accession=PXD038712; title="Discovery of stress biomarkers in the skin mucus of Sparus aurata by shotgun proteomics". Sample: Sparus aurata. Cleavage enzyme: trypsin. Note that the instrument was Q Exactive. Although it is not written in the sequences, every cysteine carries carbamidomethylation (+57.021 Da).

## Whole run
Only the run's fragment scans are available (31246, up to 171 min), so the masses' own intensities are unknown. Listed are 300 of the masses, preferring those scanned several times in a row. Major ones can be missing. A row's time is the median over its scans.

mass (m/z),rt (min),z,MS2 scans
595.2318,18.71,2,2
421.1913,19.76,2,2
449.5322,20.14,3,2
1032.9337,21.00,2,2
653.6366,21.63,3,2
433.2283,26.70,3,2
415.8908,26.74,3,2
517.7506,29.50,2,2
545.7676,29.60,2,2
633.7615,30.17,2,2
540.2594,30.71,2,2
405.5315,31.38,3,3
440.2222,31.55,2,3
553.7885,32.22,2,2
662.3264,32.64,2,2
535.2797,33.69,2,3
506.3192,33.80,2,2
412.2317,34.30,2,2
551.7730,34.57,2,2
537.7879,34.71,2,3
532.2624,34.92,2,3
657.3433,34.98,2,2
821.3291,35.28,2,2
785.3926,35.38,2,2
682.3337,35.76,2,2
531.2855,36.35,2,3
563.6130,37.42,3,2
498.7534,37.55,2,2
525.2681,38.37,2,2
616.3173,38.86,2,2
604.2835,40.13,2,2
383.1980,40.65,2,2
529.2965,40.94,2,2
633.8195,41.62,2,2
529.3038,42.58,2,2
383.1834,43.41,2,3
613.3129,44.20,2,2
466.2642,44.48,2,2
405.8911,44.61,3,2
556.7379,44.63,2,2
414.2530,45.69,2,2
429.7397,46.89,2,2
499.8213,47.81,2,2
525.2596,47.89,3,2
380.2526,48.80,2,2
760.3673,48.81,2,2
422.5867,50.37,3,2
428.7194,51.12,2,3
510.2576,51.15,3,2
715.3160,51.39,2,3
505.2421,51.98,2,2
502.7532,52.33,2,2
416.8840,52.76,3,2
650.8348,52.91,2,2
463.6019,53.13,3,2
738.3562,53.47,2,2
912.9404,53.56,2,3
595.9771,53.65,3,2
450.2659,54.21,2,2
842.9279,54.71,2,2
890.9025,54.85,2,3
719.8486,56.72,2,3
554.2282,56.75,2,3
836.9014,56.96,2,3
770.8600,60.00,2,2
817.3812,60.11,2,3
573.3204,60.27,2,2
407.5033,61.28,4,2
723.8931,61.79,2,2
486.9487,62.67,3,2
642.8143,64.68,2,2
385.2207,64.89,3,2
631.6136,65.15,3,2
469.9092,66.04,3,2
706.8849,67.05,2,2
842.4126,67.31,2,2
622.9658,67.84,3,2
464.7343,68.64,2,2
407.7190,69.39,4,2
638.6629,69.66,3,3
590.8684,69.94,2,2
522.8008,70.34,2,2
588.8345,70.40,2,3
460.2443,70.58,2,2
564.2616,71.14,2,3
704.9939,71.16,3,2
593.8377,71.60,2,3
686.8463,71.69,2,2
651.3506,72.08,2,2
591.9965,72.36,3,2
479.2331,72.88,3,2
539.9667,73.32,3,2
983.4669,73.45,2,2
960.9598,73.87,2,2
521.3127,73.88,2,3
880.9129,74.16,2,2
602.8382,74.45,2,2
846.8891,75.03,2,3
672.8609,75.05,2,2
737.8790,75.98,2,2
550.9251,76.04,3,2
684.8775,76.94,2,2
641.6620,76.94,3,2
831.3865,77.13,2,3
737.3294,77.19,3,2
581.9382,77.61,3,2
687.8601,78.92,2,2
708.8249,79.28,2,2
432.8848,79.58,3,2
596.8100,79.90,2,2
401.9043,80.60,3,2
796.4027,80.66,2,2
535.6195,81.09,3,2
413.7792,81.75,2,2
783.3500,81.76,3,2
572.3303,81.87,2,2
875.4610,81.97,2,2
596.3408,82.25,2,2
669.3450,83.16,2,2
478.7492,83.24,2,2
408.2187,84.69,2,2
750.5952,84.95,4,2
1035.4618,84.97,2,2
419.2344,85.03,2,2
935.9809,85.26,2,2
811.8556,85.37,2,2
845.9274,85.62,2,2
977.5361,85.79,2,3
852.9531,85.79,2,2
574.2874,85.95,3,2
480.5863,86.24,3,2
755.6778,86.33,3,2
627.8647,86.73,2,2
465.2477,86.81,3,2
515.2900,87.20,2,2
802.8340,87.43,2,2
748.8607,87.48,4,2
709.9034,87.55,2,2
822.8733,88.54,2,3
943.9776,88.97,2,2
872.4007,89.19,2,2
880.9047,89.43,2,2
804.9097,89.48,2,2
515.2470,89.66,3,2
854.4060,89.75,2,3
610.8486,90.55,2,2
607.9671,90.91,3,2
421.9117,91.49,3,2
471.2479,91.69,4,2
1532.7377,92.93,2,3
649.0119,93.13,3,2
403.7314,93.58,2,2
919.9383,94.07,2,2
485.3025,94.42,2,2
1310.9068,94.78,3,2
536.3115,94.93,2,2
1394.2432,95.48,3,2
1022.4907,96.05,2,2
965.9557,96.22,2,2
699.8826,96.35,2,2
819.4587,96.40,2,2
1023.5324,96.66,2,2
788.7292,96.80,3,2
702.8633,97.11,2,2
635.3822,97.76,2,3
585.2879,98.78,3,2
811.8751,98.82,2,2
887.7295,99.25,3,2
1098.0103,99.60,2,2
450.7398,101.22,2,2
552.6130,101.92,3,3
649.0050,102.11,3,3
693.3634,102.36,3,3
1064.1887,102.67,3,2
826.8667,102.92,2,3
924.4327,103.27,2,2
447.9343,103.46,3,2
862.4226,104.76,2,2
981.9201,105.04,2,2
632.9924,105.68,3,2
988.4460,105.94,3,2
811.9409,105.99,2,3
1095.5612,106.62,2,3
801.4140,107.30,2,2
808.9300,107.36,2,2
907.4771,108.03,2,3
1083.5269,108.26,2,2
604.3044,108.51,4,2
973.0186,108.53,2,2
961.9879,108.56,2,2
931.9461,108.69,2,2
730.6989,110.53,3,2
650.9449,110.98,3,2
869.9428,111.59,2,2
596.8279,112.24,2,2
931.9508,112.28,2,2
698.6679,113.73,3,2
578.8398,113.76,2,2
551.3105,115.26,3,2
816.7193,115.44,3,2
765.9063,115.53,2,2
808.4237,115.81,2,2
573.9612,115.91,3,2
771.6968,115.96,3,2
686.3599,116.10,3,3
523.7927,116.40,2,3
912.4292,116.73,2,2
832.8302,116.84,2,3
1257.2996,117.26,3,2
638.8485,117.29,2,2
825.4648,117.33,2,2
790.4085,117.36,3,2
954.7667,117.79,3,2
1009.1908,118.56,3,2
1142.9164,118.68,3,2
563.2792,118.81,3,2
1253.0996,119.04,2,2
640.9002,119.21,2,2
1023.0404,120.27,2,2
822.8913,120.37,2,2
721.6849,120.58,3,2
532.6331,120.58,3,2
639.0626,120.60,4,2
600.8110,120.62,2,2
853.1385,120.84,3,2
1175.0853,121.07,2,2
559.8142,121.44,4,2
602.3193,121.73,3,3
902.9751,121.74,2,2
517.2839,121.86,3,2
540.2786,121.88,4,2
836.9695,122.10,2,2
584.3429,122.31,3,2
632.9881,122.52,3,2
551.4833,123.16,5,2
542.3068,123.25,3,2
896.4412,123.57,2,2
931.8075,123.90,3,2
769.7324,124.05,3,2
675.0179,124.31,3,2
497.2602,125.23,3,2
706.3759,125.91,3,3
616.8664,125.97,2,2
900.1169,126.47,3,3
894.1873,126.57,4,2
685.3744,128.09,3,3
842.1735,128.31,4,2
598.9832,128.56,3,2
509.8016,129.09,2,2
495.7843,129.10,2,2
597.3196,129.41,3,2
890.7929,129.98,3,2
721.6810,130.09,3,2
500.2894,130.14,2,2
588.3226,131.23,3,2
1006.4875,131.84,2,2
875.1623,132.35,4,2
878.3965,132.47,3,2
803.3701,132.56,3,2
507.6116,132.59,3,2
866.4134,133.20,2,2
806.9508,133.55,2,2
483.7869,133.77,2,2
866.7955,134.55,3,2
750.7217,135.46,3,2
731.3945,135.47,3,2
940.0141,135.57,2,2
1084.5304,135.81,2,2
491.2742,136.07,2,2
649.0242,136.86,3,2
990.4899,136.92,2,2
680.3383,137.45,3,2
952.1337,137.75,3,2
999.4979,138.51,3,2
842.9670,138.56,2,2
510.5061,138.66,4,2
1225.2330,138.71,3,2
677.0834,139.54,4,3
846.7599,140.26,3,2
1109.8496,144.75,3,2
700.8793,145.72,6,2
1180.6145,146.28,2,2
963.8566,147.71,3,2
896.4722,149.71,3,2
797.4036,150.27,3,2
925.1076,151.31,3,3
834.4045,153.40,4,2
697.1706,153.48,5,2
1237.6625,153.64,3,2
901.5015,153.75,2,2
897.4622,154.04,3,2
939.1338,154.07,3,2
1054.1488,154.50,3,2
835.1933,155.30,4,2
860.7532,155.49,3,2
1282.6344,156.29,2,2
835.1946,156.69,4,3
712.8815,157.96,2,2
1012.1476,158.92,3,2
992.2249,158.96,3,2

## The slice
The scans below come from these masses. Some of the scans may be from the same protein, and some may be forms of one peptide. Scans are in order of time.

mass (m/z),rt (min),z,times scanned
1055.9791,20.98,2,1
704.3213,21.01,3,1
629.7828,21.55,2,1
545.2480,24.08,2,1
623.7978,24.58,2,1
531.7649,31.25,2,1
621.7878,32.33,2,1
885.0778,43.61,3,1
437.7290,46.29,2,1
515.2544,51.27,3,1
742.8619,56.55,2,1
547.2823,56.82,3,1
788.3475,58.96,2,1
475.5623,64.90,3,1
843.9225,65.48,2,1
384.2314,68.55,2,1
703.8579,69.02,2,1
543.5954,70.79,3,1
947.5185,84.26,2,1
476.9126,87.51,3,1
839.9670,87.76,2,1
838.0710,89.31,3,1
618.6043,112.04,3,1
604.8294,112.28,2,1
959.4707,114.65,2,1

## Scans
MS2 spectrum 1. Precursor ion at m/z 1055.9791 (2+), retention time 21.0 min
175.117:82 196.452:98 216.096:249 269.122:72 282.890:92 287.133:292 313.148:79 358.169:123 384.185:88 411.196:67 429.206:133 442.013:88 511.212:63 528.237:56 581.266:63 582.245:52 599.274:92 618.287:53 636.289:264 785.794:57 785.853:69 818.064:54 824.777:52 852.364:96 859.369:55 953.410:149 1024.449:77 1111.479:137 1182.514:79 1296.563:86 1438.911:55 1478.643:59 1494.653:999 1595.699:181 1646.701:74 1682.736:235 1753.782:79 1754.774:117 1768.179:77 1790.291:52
Possible identities:
1) SQAAASTPTNASATTDGSSTER | 0.99
What each peak is:
y1: 175.117
b2: 216.096
b3-H2O: 269.122
b3: 287.133
PTN internal: 313.148
b4: 358.169
PTNA internal: 384.185
b5-H2O: 411.196
b5: 429.206
b7-H2O: 599.274
y6-H2O: 618.287
y6: 636.289
y8: 852.364
y9: 953.410
y10: 1024.449
y11: 1111.479
y12: 1182.514
y13: 1296.563
y15: 1494.653
y16: 1595.699
y17: 1682.736
y18: 1753.782
y18 isotope: 1754.774

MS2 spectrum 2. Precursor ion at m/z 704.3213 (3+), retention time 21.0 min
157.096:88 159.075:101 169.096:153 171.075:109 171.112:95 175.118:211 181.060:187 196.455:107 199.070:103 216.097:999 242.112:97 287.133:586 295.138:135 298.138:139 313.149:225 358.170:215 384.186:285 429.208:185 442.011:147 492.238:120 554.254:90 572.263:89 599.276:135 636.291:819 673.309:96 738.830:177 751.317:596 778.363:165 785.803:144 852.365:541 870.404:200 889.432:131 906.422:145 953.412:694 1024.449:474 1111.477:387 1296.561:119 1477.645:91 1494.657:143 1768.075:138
Same neutral mass as scan 1, in a different charge state and at about the same time. The peaks in common include that scan's y1, y6, y8, y9, y10, y11, y13 and y15.
Possible identities:
1) SQAAASTPTNASATTDGSSTER | 0.99
What each peak is:
AS internal: 159.075
y1: 175.118
b2-NH3: 199.070
b2: 216.097
b3: 287.133
PTN-H2O internal: 295.138
PTN internal: 313.149
b4: 358.170
PTNA internal: 384.186
b5: 429.208
y4: 492.238
b7-H2O: 599.276
y6: 636.291
y15-H2O²⁺: 738.830
y7: 751.317
y8: 852.365
y9: 953.412
y10: 1024.449
y11: 1111.477
y13: 1296.561
y15: 1494.657

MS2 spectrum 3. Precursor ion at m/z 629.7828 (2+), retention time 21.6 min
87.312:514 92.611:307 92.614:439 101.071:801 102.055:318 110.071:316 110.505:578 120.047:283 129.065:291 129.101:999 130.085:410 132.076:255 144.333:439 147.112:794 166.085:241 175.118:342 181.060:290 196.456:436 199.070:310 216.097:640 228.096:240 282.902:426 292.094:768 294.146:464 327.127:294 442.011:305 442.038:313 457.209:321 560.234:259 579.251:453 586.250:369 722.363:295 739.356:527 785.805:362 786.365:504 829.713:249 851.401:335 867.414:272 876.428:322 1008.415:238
Possible identities:
1) TNQETVEYM(+15.99)K | 0.99
What each peak is:
Imm-Q: 101.071
Imm-E: 102.055
y1-H2O: 129.101
y1-NH3: 130.085
y1: 147.112
b2-NH3: 199.070
b2: 216.097
y2: 294.146
b3-NH3: 327.127
y3: 457.209
y9²⁺: 579.251
y4: 586.250
y6-CH4SO: 722.363
y6: 786.365

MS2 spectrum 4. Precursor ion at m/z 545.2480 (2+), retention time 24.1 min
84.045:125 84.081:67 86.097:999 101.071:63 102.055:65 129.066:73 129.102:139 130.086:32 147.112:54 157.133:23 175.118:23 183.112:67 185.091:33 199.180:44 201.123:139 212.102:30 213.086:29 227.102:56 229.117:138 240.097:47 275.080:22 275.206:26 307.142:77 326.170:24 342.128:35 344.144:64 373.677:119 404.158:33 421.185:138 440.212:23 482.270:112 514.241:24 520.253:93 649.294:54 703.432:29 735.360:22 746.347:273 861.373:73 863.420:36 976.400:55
Possible identities:
1) IDDPEVNCK | 0.99
What each peak is:
Imm-E-H2O: 84.045
Imm-K-NH3: 84.081
Imm-L/I: 86.097
Imm-E: 102.055
y1-H2O: 129.102
y1-NH3: 130.086
y1: 147.112
DP-CO internal: 185.091
a2: 201.123
DP internal: 213.086
PE internal: 227.102
b2: 229.117
NC internal: 275.080
y2: 307.142
PEV internal: 326.170
DPE internal: 342.128
b3: 344.144
y6²⁺: 373.677
y3-NH3: 404.158
y3: 421.185
PEVN internal: 440.212
y4: 520.253
y5: 649.294
y6: 746.347
y7: 861.373
y8: 976.400

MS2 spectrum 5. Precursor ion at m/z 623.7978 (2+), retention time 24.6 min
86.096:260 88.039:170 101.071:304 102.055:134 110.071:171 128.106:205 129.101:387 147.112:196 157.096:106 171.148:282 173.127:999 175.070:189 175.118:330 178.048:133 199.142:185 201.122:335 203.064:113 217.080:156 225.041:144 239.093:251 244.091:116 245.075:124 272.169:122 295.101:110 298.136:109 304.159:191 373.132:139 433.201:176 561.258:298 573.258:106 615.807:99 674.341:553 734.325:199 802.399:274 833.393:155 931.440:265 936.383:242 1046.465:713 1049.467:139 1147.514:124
Possible identities:
1) VTDEQLQEER | 0.99
What each peak is:
Imm-L/I: 86.096
Imm-D: 88.039
Imm-Q: 101.071
Imm-E: 102.055
a2: 173.127
y1: 175.118
b2: 201.122
TD internal: 217.080
DE internal: 245.075
b3-H2O: 298.136
y2: 304.159
DEQ internal: 373.132
y3: 433.201
y4: 561.258
y5: 674.341
y6: 802.399
y7: 931.440
y8: 1046.465
y9: 1147.514

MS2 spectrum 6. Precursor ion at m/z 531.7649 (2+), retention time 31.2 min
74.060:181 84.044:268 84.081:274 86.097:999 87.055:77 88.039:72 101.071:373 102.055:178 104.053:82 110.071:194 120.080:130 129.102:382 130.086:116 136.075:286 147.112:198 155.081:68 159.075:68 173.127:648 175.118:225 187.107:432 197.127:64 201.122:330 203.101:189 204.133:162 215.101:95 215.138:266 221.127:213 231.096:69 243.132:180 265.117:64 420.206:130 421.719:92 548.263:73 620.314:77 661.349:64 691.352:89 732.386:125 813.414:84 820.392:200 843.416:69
Possible identities:
1) LEEACTLAR | 0.99
What each peak is:
Imm-T: 74.060
Imm-E-H2O: 84.044
Imm-L/I: 86.097
Imm-E: 102.055
y1: 175.118
a2: 215.138
b2: 243.132
y5: 620.314
y6: 691.352
y7: 820.392

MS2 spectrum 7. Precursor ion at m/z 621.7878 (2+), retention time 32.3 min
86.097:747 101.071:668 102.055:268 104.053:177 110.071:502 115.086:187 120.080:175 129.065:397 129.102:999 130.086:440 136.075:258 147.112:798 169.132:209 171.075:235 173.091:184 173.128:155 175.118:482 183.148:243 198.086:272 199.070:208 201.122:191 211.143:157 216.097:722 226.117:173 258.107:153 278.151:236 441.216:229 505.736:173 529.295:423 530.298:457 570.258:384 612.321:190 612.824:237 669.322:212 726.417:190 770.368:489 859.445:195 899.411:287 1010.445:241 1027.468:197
Compared with scan 3, this peptide measures about 15.99 Da lighter. The peaks in common include that scan's b2 and y1. Shifted by that mass: that scan's y2 to 278.151, y3 to 441.216, y4 to 570.258, y6 to 770.368.
Possible identities:
1) TNQETVEYMK | 0.99
What each peak is:
Imm-Q: 101.071
Imm-E: 102.055
Imm-M: 104.053
y1-H2O: 129.102
y1-NH3: 130.086
Imm-Y: 136.075
y1: 147.112
TV-CO internal: 173.128
b2-H2O: 198.086
b2-NH3: 199.070
TV internal: 201.122
b2: 216.097
QE internal: 258.107
y2: 278.151
y3: 441.216
y4: 570.258
y5: 669.322
y6: 770.368
y7: 899.411
y8-NH3: 1010.445
y8: 1027.468

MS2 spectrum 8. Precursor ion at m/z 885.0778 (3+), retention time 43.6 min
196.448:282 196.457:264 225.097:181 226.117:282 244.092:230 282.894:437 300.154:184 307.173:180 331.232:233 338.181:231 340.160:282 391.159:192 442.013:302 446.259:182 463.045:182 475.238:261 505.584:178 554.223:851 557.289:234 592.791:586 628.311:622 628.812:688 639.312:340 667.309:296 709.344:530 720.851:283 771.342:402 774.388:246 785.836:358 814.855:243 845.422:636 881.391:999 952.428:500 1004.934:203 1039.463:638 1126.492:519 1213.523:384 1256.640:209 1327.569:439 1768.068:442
Possible identities:
1) SHLHIGEAPQNAANSSSAGDGTTTSSR | 0.99
What each peak is:
b2: 225.097
PQ internal: 226.117
AGD internal: 244.092
IGE internal: 300.154
b3: 338.181
PQN internal: 340.160
b4: 475.238
b11²⁺: 592.791
b12²⁺: 628.311
b12²⁺ isotope: 628.812
y7: 709.344
b14²⁺: 720.851
b7: 774.388
b8: 845.422
y9: 881.391
y10: 952.428
y21²⁺: 1004.934
y11: 1039.463
y12: 1126.492
y13: 1213.523
y14: 1327.569

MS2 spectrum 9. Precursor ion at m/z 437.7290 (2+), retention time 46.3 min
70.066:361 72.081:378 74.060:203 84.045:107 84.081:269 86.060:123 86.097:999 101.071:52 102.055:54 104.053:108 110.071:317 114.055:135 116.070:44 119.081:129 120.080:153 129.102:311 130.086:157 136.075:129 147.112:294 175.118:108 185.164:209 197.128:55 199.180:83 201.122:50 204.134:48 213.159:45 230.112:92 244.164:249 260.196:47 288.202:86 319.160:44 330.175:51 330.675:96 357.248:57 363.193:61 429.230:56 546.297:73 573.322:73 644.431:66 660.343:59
Possible identities:
1) (+42.01)-ASTTDLPK | 0.99
What each peak is:
Imm-P: 70.066
Imm-T: 74.060
Imm-K-NH3: 84.081
a1: 86.060
Imm-L/I: 86.097
b1: 114.055
y1-H2O: 129.102
y1-NH3: 130.086
y1: 147.112
y2: 244.164
y3: 357.248
y5: 573.322

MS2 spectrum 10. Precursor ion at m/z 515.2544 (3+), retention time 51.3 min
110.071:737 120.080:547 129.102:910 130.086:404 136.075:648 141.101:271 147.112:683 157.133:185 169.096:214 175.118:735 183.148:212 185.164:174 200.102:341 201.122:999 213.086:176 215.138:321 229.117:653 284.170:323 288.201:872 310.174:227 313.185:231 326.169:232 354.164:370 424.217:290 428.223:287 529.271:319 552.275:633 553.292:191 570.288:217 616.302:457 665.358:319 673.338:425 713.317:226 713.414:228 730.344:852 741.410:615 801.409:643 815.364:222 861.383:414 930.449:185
Possible identities:
1) QELAQLMNSTGSHK | 0.99
What each peak is:
Imm-H: 110.071
y1-H2O: 129.102
y1-NH3: 130.086
y1: 147.112
y2: 284.170
LAQ internal: 313.185
b3-NH3: 354.164
b4-H2O: 424.217
y4: 428.223
y5: 529.271
b5-H2O: 552.275
b5: 570.288
y6: 616.302
b6-H2O: 665.358
y7-NH3: 713.317
y7: 730.344
y8: 861.383

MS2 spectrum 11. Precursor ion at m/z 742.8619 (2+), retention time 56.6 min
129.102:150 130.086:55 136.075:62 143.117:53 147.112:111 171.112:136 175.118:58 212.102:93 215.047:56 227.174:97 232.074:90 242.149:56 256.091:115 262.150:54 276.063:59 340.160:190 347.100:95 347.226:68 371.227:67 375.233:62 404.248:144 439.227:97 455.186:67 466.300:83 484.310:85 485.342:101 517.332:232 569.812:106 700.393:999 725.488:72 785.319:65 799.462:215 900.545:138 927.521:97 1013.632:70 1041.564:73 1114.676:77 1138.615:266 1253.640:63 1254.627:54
Possible identities:
1) ACDPNQVPEVISR | 0.99
What each peak is:
y1: 175.118
PN internal: 212.102
b2: 232.074
y2: 262.150
CD internal: 276.063
PNQ internal: 340.160
b3: 347.100
y3: 375.233
PNQV internal: 439.227
DPNQ internal: 455.186
y10²⁺: 569.812
y6: 700.393
b7: 785.319
y7: 799.462
y8: 927.521
y9: 1041.564
y10: 1138.615
y11: 1253.640

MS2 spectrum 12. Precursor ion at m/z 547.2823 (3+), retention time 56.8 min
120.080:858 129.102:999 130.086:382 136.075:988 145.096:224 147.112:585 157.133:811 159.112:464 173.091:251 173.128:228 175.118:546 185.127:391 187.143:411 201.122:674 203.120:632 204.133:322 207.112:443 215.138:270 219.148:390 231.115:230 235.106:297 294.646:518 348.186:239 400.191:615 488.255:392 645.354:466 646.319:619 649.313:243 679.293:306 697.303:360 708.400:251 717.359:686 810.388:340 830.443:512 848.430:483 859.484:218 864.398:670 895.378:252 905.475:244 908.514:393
Possible identities:
1) HALNCTILASAGQQR | 0.90
What each peak is:
y1: 175.118
y4: 488.255
y6: 646.319
b6-H2O: 679.293
b6: 697.303
y7: 717.359
b7: 810.388
y8: 830.443

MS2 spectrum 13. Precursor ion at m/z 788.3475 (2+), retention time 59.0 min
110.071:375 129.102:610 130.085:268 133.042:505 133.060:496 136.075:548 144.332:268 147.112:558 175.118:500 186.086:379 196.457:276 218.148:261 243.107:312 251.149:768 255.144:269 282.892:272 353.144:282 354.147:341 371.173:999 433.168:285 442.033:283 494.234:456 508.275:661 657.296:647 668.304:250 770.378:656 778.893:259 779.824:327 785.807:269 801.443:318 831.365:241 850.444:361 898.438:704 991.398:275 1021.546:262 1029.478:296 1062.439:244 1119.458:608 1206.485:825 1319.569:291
Possible identities:
1) LHNEYLQMNQN(+0.98)GN | 0.90
What each peak is:
Imm-H: 110.071
y1: 133.060
Imm-Y: 136.075
b2: 251.149
y4: 433.168
b4: 494.234
b5: 657.296
b6: 770.378
p-NH3²⁺: 779.824
b7: 898.438
b8: 1029.478

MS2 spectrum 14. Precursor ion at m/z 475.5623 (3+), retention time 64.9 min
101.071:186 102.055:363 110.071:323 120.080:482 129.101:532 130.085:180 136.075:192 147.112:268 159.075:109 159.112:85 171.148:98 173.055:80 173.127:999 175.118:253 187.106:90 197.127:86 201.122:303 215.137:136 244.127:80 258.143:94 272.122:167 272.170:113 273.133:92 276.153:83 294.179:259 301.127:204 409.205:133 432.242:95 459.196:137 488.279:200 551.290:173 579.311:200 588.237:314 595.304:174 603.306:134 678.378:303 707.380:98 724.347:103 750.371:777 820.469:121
Possible identities:
1) HYSAELESVDFK | 0.99
What each peak is:
Imm-E: 102.055
Imm-H: 110.071
Imm-F: 120.080
y1-H2O: 129.101
y1-NH3: 130.085
Imm-Y: 136.075
y1: 147.112
a2: 273.133
y2: 294.179
b2: 301.127
y3: 409.205
b4: 459.196
b5: 588.237
y5: 595.304
y6: 724.347

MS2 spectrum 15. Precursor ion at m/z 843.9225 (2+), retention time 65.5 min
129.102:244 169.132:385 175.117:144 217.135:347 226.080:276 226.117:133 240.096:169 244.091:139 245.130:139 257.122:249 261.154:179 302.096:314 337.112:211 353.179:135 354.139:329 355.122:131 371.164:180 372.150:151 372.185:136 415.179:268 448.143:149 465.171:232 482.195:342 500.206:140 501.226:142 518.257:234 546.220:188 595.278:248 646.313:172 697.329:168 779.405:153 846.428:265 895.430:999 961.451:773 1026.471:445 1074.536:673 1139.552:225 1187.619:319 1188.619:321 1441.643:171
Possible identities:
1) ENQQLIDSLQQENK | 0.99
What each peak is:
y1-H2O: 129.102
b2-H2O: 226.080
b2: 244.091
QQ internal: 257.122
y2: 261.154
b3-H2O: 354.139
b3-NH3: 355.122
NQQ internal: 371.164
b3: 372.150
y3-H2O: 372.185
b4-H2O: 482.195
b4: 500.206
y4-NH3: 501.226
y4: 518.257
b5-H2O: 595.278
y5: 646.313
y7: 846.428
y8: 961.451
y9: 1074.536
y10: 1187.619
y10 isotope: 1188.619

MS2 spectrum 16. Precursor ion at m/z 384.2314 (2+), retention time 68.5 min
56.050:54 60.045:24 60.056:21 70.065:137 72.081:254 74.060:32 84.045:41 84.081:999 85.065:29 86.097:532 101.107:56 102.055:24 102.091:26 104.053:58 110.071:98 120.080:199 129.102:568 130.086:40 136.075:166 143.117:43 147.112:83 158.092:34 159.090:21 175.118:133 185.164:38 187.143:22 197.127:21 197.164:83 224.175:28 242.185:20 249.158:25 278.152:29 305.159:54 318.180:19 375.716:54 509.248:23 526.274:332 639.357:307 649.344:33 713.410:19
Possible identities: unknown

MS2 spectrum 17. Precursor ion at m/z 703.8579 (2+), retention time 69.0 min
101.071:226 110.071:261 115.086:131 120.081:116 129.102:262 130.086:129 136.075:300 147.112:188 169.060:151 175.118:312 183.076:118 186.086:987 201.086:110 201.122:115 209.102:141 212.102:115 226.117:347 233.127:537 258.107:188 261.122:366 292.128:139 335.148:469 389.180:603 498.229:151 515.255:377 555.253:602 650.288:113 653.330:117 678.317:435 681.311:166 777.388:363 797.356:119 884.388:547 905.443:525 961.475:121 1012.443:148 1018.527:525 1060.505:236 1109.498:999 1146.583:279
Possible identities:
1) PYQLQVYPNER | 0.99
What each peak is:
Imm-Q: 101.071
Imm-Y: 136.075
y1: 175.118
a2: 233.127
b2: 261.122
b3: 389.180
y4-NH3: 498.229
y4: 515.255
y5: 678.317
y6: 777.388
y7: 905.443
y8: 1018.527
y9: 1146.583

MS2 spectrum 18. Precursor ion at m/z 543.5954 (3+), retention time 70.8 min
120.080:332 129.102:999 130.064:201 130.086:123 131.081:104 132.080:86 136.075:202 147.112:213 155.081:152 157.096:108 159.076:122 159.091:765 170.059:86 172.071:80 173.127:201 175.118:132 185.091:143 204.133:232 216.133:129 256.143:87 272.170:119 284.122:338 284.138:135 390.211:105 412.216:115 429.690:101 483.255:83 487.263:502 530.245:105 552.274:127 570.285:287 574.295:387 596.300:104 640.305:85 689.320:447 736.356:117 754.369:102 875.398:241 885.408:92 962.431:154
Possible identities:
1) ASKPGEPSWDSPWGK | 0.99
What each peak is:
y1-H2O: 129.102
y1-NH3: 130.086
a2: 131.081
y1: 147.112
PG internal: 155.081
PS-CO internal: 157.096
b2: 159.076
Imm-W: 159.091
PS internal: 185.091
y2: 204.133
SK internal: 216.133
PW-CO internal: 256.143
PGE internal: 284.122
PW internal: 284.138
y3: 390.211
KPGE internal: 412.216
y7-NH3²⁺: 429.690
y4: 487.263
y9²⁺: 530.245
b6-H2O: 552.274
b6: 570.285
y5: 574.295
y6: 689.320
b8-H2O: 736.356
b8: 754.369
y7: 875.398
y8: 962.431

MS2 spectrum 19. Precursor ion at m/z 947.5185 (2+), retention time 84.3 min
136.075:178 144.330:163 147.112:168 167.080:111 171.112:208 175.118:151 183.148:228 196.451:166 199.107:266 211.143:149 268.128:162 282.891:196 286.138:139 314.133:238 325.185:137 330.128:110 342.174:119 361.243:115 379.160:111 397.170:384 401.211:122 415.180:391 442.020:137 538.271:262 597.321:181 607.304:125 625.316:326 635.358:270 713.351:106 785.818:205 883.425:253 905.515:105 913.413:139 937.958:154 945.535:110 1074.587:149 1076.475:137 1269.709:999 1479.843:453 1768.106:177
Possible identities:
1) TPSEPIPVQNTQQLTLK | 0.90
What each peak is:
y1: 147.112
a2: 171.112
PI-CO internal: 183.148
b2: 199.107
PI internal: 211.143
b3-H2O: 268.128
b3: 286.138
PSE internal: 314.133
PVQ internal: 325.185
VQN internal: 342.174
y3: 361.243
b4-H2O: 397.170
b4: 415.180
a6: 597.321
b6-H2O: 607.304
b6: 625.316
y11²⁺: 635.358
y8: 945.535
y11: 1269.709
y13: 1479.843

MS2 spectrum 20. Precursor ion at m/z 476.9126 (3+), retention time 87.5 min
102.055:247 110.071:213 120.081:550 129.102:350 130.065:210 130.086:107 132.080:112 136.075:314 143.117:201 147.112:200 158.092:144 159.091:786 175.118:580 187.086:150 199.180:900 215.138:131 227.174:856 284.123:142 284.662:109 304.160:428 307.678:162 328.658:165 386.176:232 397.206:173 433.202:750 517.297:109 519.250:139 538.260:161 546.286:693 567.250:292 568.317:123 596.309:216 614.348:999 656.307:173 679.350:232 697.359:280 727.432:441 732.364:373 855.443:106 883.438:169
Possible identities:
1) DNRPLTWIEER | 0.99
What each peak is:
Imm-E: 102.055
y1-NH3: 158.092
Imm-W: 159.091
y1: 175.118
y2: 304.160
b3: 386.176
y3: 433.202
y4: 546.286
a5: 568.317
b5: 596.309
b6-H2O: 679.350
b6: 697.359
y5: 732.364
a7: 855.443
b7: 883.438

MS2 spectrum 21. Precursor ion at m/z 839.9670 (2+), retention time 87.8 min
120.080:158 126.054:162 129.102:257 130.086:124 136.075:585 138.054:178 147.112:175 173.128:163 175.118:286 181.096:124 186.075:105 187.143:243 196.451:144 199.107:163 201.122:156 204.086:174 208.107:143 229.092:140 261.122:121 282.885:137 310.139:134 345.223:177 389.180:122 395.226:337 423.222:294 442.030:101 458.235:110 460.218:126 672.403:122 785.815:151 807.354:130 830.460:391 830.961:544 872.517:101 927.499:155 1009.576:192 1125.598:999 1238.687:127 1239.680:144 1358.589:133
Possible identities:
1) QLTAQQHSILVDLGR | 0.90
2) QPTIIPTPNSNVAIGR via the M+1 peak | 0.10
Another sequence also explains some of the peaks.
What each peak is for the leading candidate:
y1: 175.118
y3: 345.223
y6: 672.403
p-H2O²⁺: 830.961
y8: 872.517
y9: 1009.576

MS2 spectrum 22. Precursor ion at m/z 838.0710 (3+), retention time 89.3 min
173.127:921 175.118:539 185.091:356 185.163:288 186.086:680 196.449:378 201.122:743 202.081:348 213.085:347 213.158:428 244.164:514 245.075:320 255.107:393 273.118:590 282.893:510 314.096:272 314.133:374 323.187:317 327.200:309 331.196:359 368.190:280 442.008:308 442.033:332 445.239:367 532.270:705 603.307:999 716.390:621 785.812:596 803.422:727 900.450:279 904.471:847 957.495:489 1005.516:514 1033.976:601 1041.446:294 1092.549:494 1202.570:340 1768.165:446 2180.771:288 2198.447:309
Possible identities:
1) ANSLLDLGSSSSNSSSTTSLASNSPK | 0.90
What each peak is:
SL-CO internal: 173.127
SP internal: 185.091
b2: 186.086
SL internal: 201.122
NS internal: 202.081
y2: 244.164
b3-H2O: 255.107
b3: 273.118
y3: 331.196
b4-H2O: 368.190
y4: 445.239
y5: 532.270
y6: 603.307
y7: 716.390
y8: 803.422
y9: 904.471
y10: 1005.516
y11: 1092.549

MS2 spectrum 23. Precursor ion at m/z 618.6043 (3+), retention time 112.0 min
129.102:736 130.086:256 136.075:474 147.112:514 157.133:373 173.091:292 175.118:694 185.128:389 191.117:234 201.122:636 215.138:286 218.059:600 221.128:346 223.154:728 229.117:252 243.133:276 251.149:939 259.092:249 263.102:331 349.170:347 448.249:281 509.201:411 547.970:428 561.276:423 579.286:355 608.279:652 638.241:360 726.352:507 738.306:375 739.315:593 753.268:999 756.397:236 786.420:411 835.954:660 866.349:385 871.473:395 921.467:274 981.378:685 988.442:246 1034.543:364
Possible identities:
1) HIPGSSFFDIDECSDK | 0.99
What each peak is:
y1-H2O: 129.102
y1-NH3: 130.086
y1: 147.112
a2: 223.154
b2: 251.149
y3: 349.170
y4: 509.201
b6-H2O: 561.276
b6: 579.286
y5: 638.241
b7: 726.352
y6: 753.268
y7: 866.349
y8: 981.378
b9: 988.442

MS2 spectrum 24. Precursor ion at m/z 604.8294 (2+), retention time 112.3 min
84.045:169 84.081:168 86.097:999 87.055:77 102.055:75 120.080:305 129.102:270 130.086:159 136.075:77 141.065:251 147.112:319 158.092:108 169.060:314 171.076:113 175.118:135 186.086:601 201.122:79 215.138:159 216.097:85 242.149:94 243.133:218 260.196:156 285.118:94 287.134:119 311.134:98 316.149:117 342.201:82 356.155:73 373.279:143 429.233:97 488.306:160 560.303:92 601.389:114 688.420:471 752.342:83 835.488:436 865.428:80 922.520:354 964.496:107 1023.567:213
Possible identities:
1) ANTSFSLDLLK | 0.99
What each peak is:
Imm-K-NH3: 84.081
Imm-L/I: 86.097
Imm-N: 87.055
Imm-F: 120.080
y1-H2O: 129.102
y1-NH3: 130.086
y1: 147.112
a2: 158.092
b2-NH3: 169.060
b2: 186.086
SL internal: 201.122
NT internal: 216.097
y2: 260.196
b3: 287.134
SLD internal: 316.149
LDL internal: 342.201
b4-H2O: 356.155
y3: 373.279
SLDL internal: 429.233
y4: 488.306
y10-H2O²⁺: 560.303
y5: 601.389
y6: 688.420
y7: 835.488
y8: 922.520
y9: 1023.567

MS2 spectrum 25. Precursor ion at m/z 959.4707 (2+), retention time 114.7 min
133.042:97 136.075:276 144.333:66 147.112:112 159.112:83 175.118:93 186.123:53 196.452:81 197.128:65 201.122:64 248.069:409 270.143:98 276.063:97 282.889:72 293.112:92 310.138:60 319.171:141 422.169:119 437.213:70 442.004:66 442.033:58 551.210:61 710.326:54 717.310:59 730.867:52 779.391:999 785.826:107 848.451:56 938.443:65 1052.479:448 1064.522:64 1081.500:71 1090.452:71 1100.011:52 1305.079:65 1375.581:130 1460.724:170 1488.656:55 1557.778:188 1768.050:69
Possible identities:
1) SCLPPDALTDVEMTQIK | 0.90
What each peak is:
Imm-C(cam): 133.042
y1: 147.112
b2: 248.069
PPD internal: 310.138
y13²⁺: 730.867
y14²⁺: 779.391
y7: 848.451
y9: 1064.522
y13: 1460.724
y14: 1557.778

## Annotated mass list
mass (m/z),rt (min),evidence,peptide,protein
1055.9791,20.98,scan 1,SQAAASTPTNASATTDGSSTER,GSK3B
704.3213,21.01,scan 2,SQAAASTPTNASATTDGSSTER,GSK3B
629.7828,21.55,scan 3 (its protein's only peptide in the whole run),TNQETVEYM(+15.99)K,B30.2/SPRY domain-containing protein (A0A671WE52) (rests on one peptide)
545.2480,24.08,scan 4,IDDPEVNCK,Serpin B6 (A0A671Z2S3)
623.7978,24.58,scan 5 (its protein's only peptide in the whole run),VTDEQLQEER,ATP8B1 (rests on one peptide)
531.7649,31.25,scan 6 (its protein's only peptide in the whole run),LEEACTLAR,NUDT2 (rests on one peptide)
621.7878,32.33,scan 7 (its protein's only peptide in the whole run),TNQETVEYMK,B30.2/SPRY domain-containing protein (A0A671WE52) (rests on one peptide)
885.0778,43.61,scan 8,SHLHIGEAPQNAANSSSAGDGTTTSSR,TBC1D4
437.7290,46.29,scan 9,(+42.01)-ASTTDLPK,Serpin B6 (A0A671Z2S3)
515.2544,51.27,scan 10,QELAQLMNSTGSHK,COPS4
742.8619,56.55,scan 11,ACDPNQVPEVISR,TBC1D4
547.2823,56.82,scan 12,HALNCTILASAGQQR,COPS4
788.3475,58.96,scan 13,LHNEYLQMNQN(+0.98)GN,CARS1
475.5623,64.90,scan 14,HYSAELESVDFK,Serpin B6 (A0A671Z2S3)
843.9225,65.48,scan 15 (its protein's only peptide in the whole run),ENQQLIDSLQQENK,arhgap25 (rests on one peptide)
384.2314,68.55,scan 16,not assigned,-
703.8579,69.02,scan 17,PYQLQVYPNER,DPP9
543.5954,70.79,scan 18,ASKPGEPSWDSPWGK,CARS1
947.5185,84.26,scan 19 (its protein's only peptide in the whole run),TPSEPIPVQNTQQLTLK,INTS7 (rests on one peptide)
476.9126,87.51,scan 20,DNRPLTWIEER,blvra
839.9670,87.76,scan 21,QLTAQQHSILVDLGR,TBC1D4
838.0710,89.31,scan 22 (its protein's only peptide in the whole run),ANSLLDLGSSSSNSSSTTSLASNSPK,ITSN2 (rests on one peptide)
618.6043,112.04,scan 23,HIPGSSFFDIDECSDK,TST
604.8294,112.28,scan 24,ANTSFSLDLLK,Serpin B6 (A0A671Z2S3)
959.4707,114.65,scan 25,SCLPPDALTDVEMTQIK,TBC1D4

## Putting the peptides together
- Scans 4, 9, 14 and 24: 4 peptides of Serpin B6 (LOC115569722, A0A671Z2S3). These scans cover residues 2-20, 175-186 and 273-281 of its 446 residues.
- Scans 8, 11, 21 and 25: 4 peptides of TBC1 domain family member 4 (TBC1D4, A0A671UY36). These scans cover residues 8-20, 381-407, 743-757 and 1052-1068 of its 1082 residues.
- Scans 10 and 12: 2 peptides of COP9 signalosome complex subunit 4 (COPS4, A0A671WM11). These scans cover residues 7-20 and 228-242 of its 406 residues.
- Scans 13 and 18: 2 peptides of Cysteine--tRNA ligase, cytoplasmic (CARS1, A0A671X7Q2). These scans cover residues 412-426 and 820-832 of its 832 residues.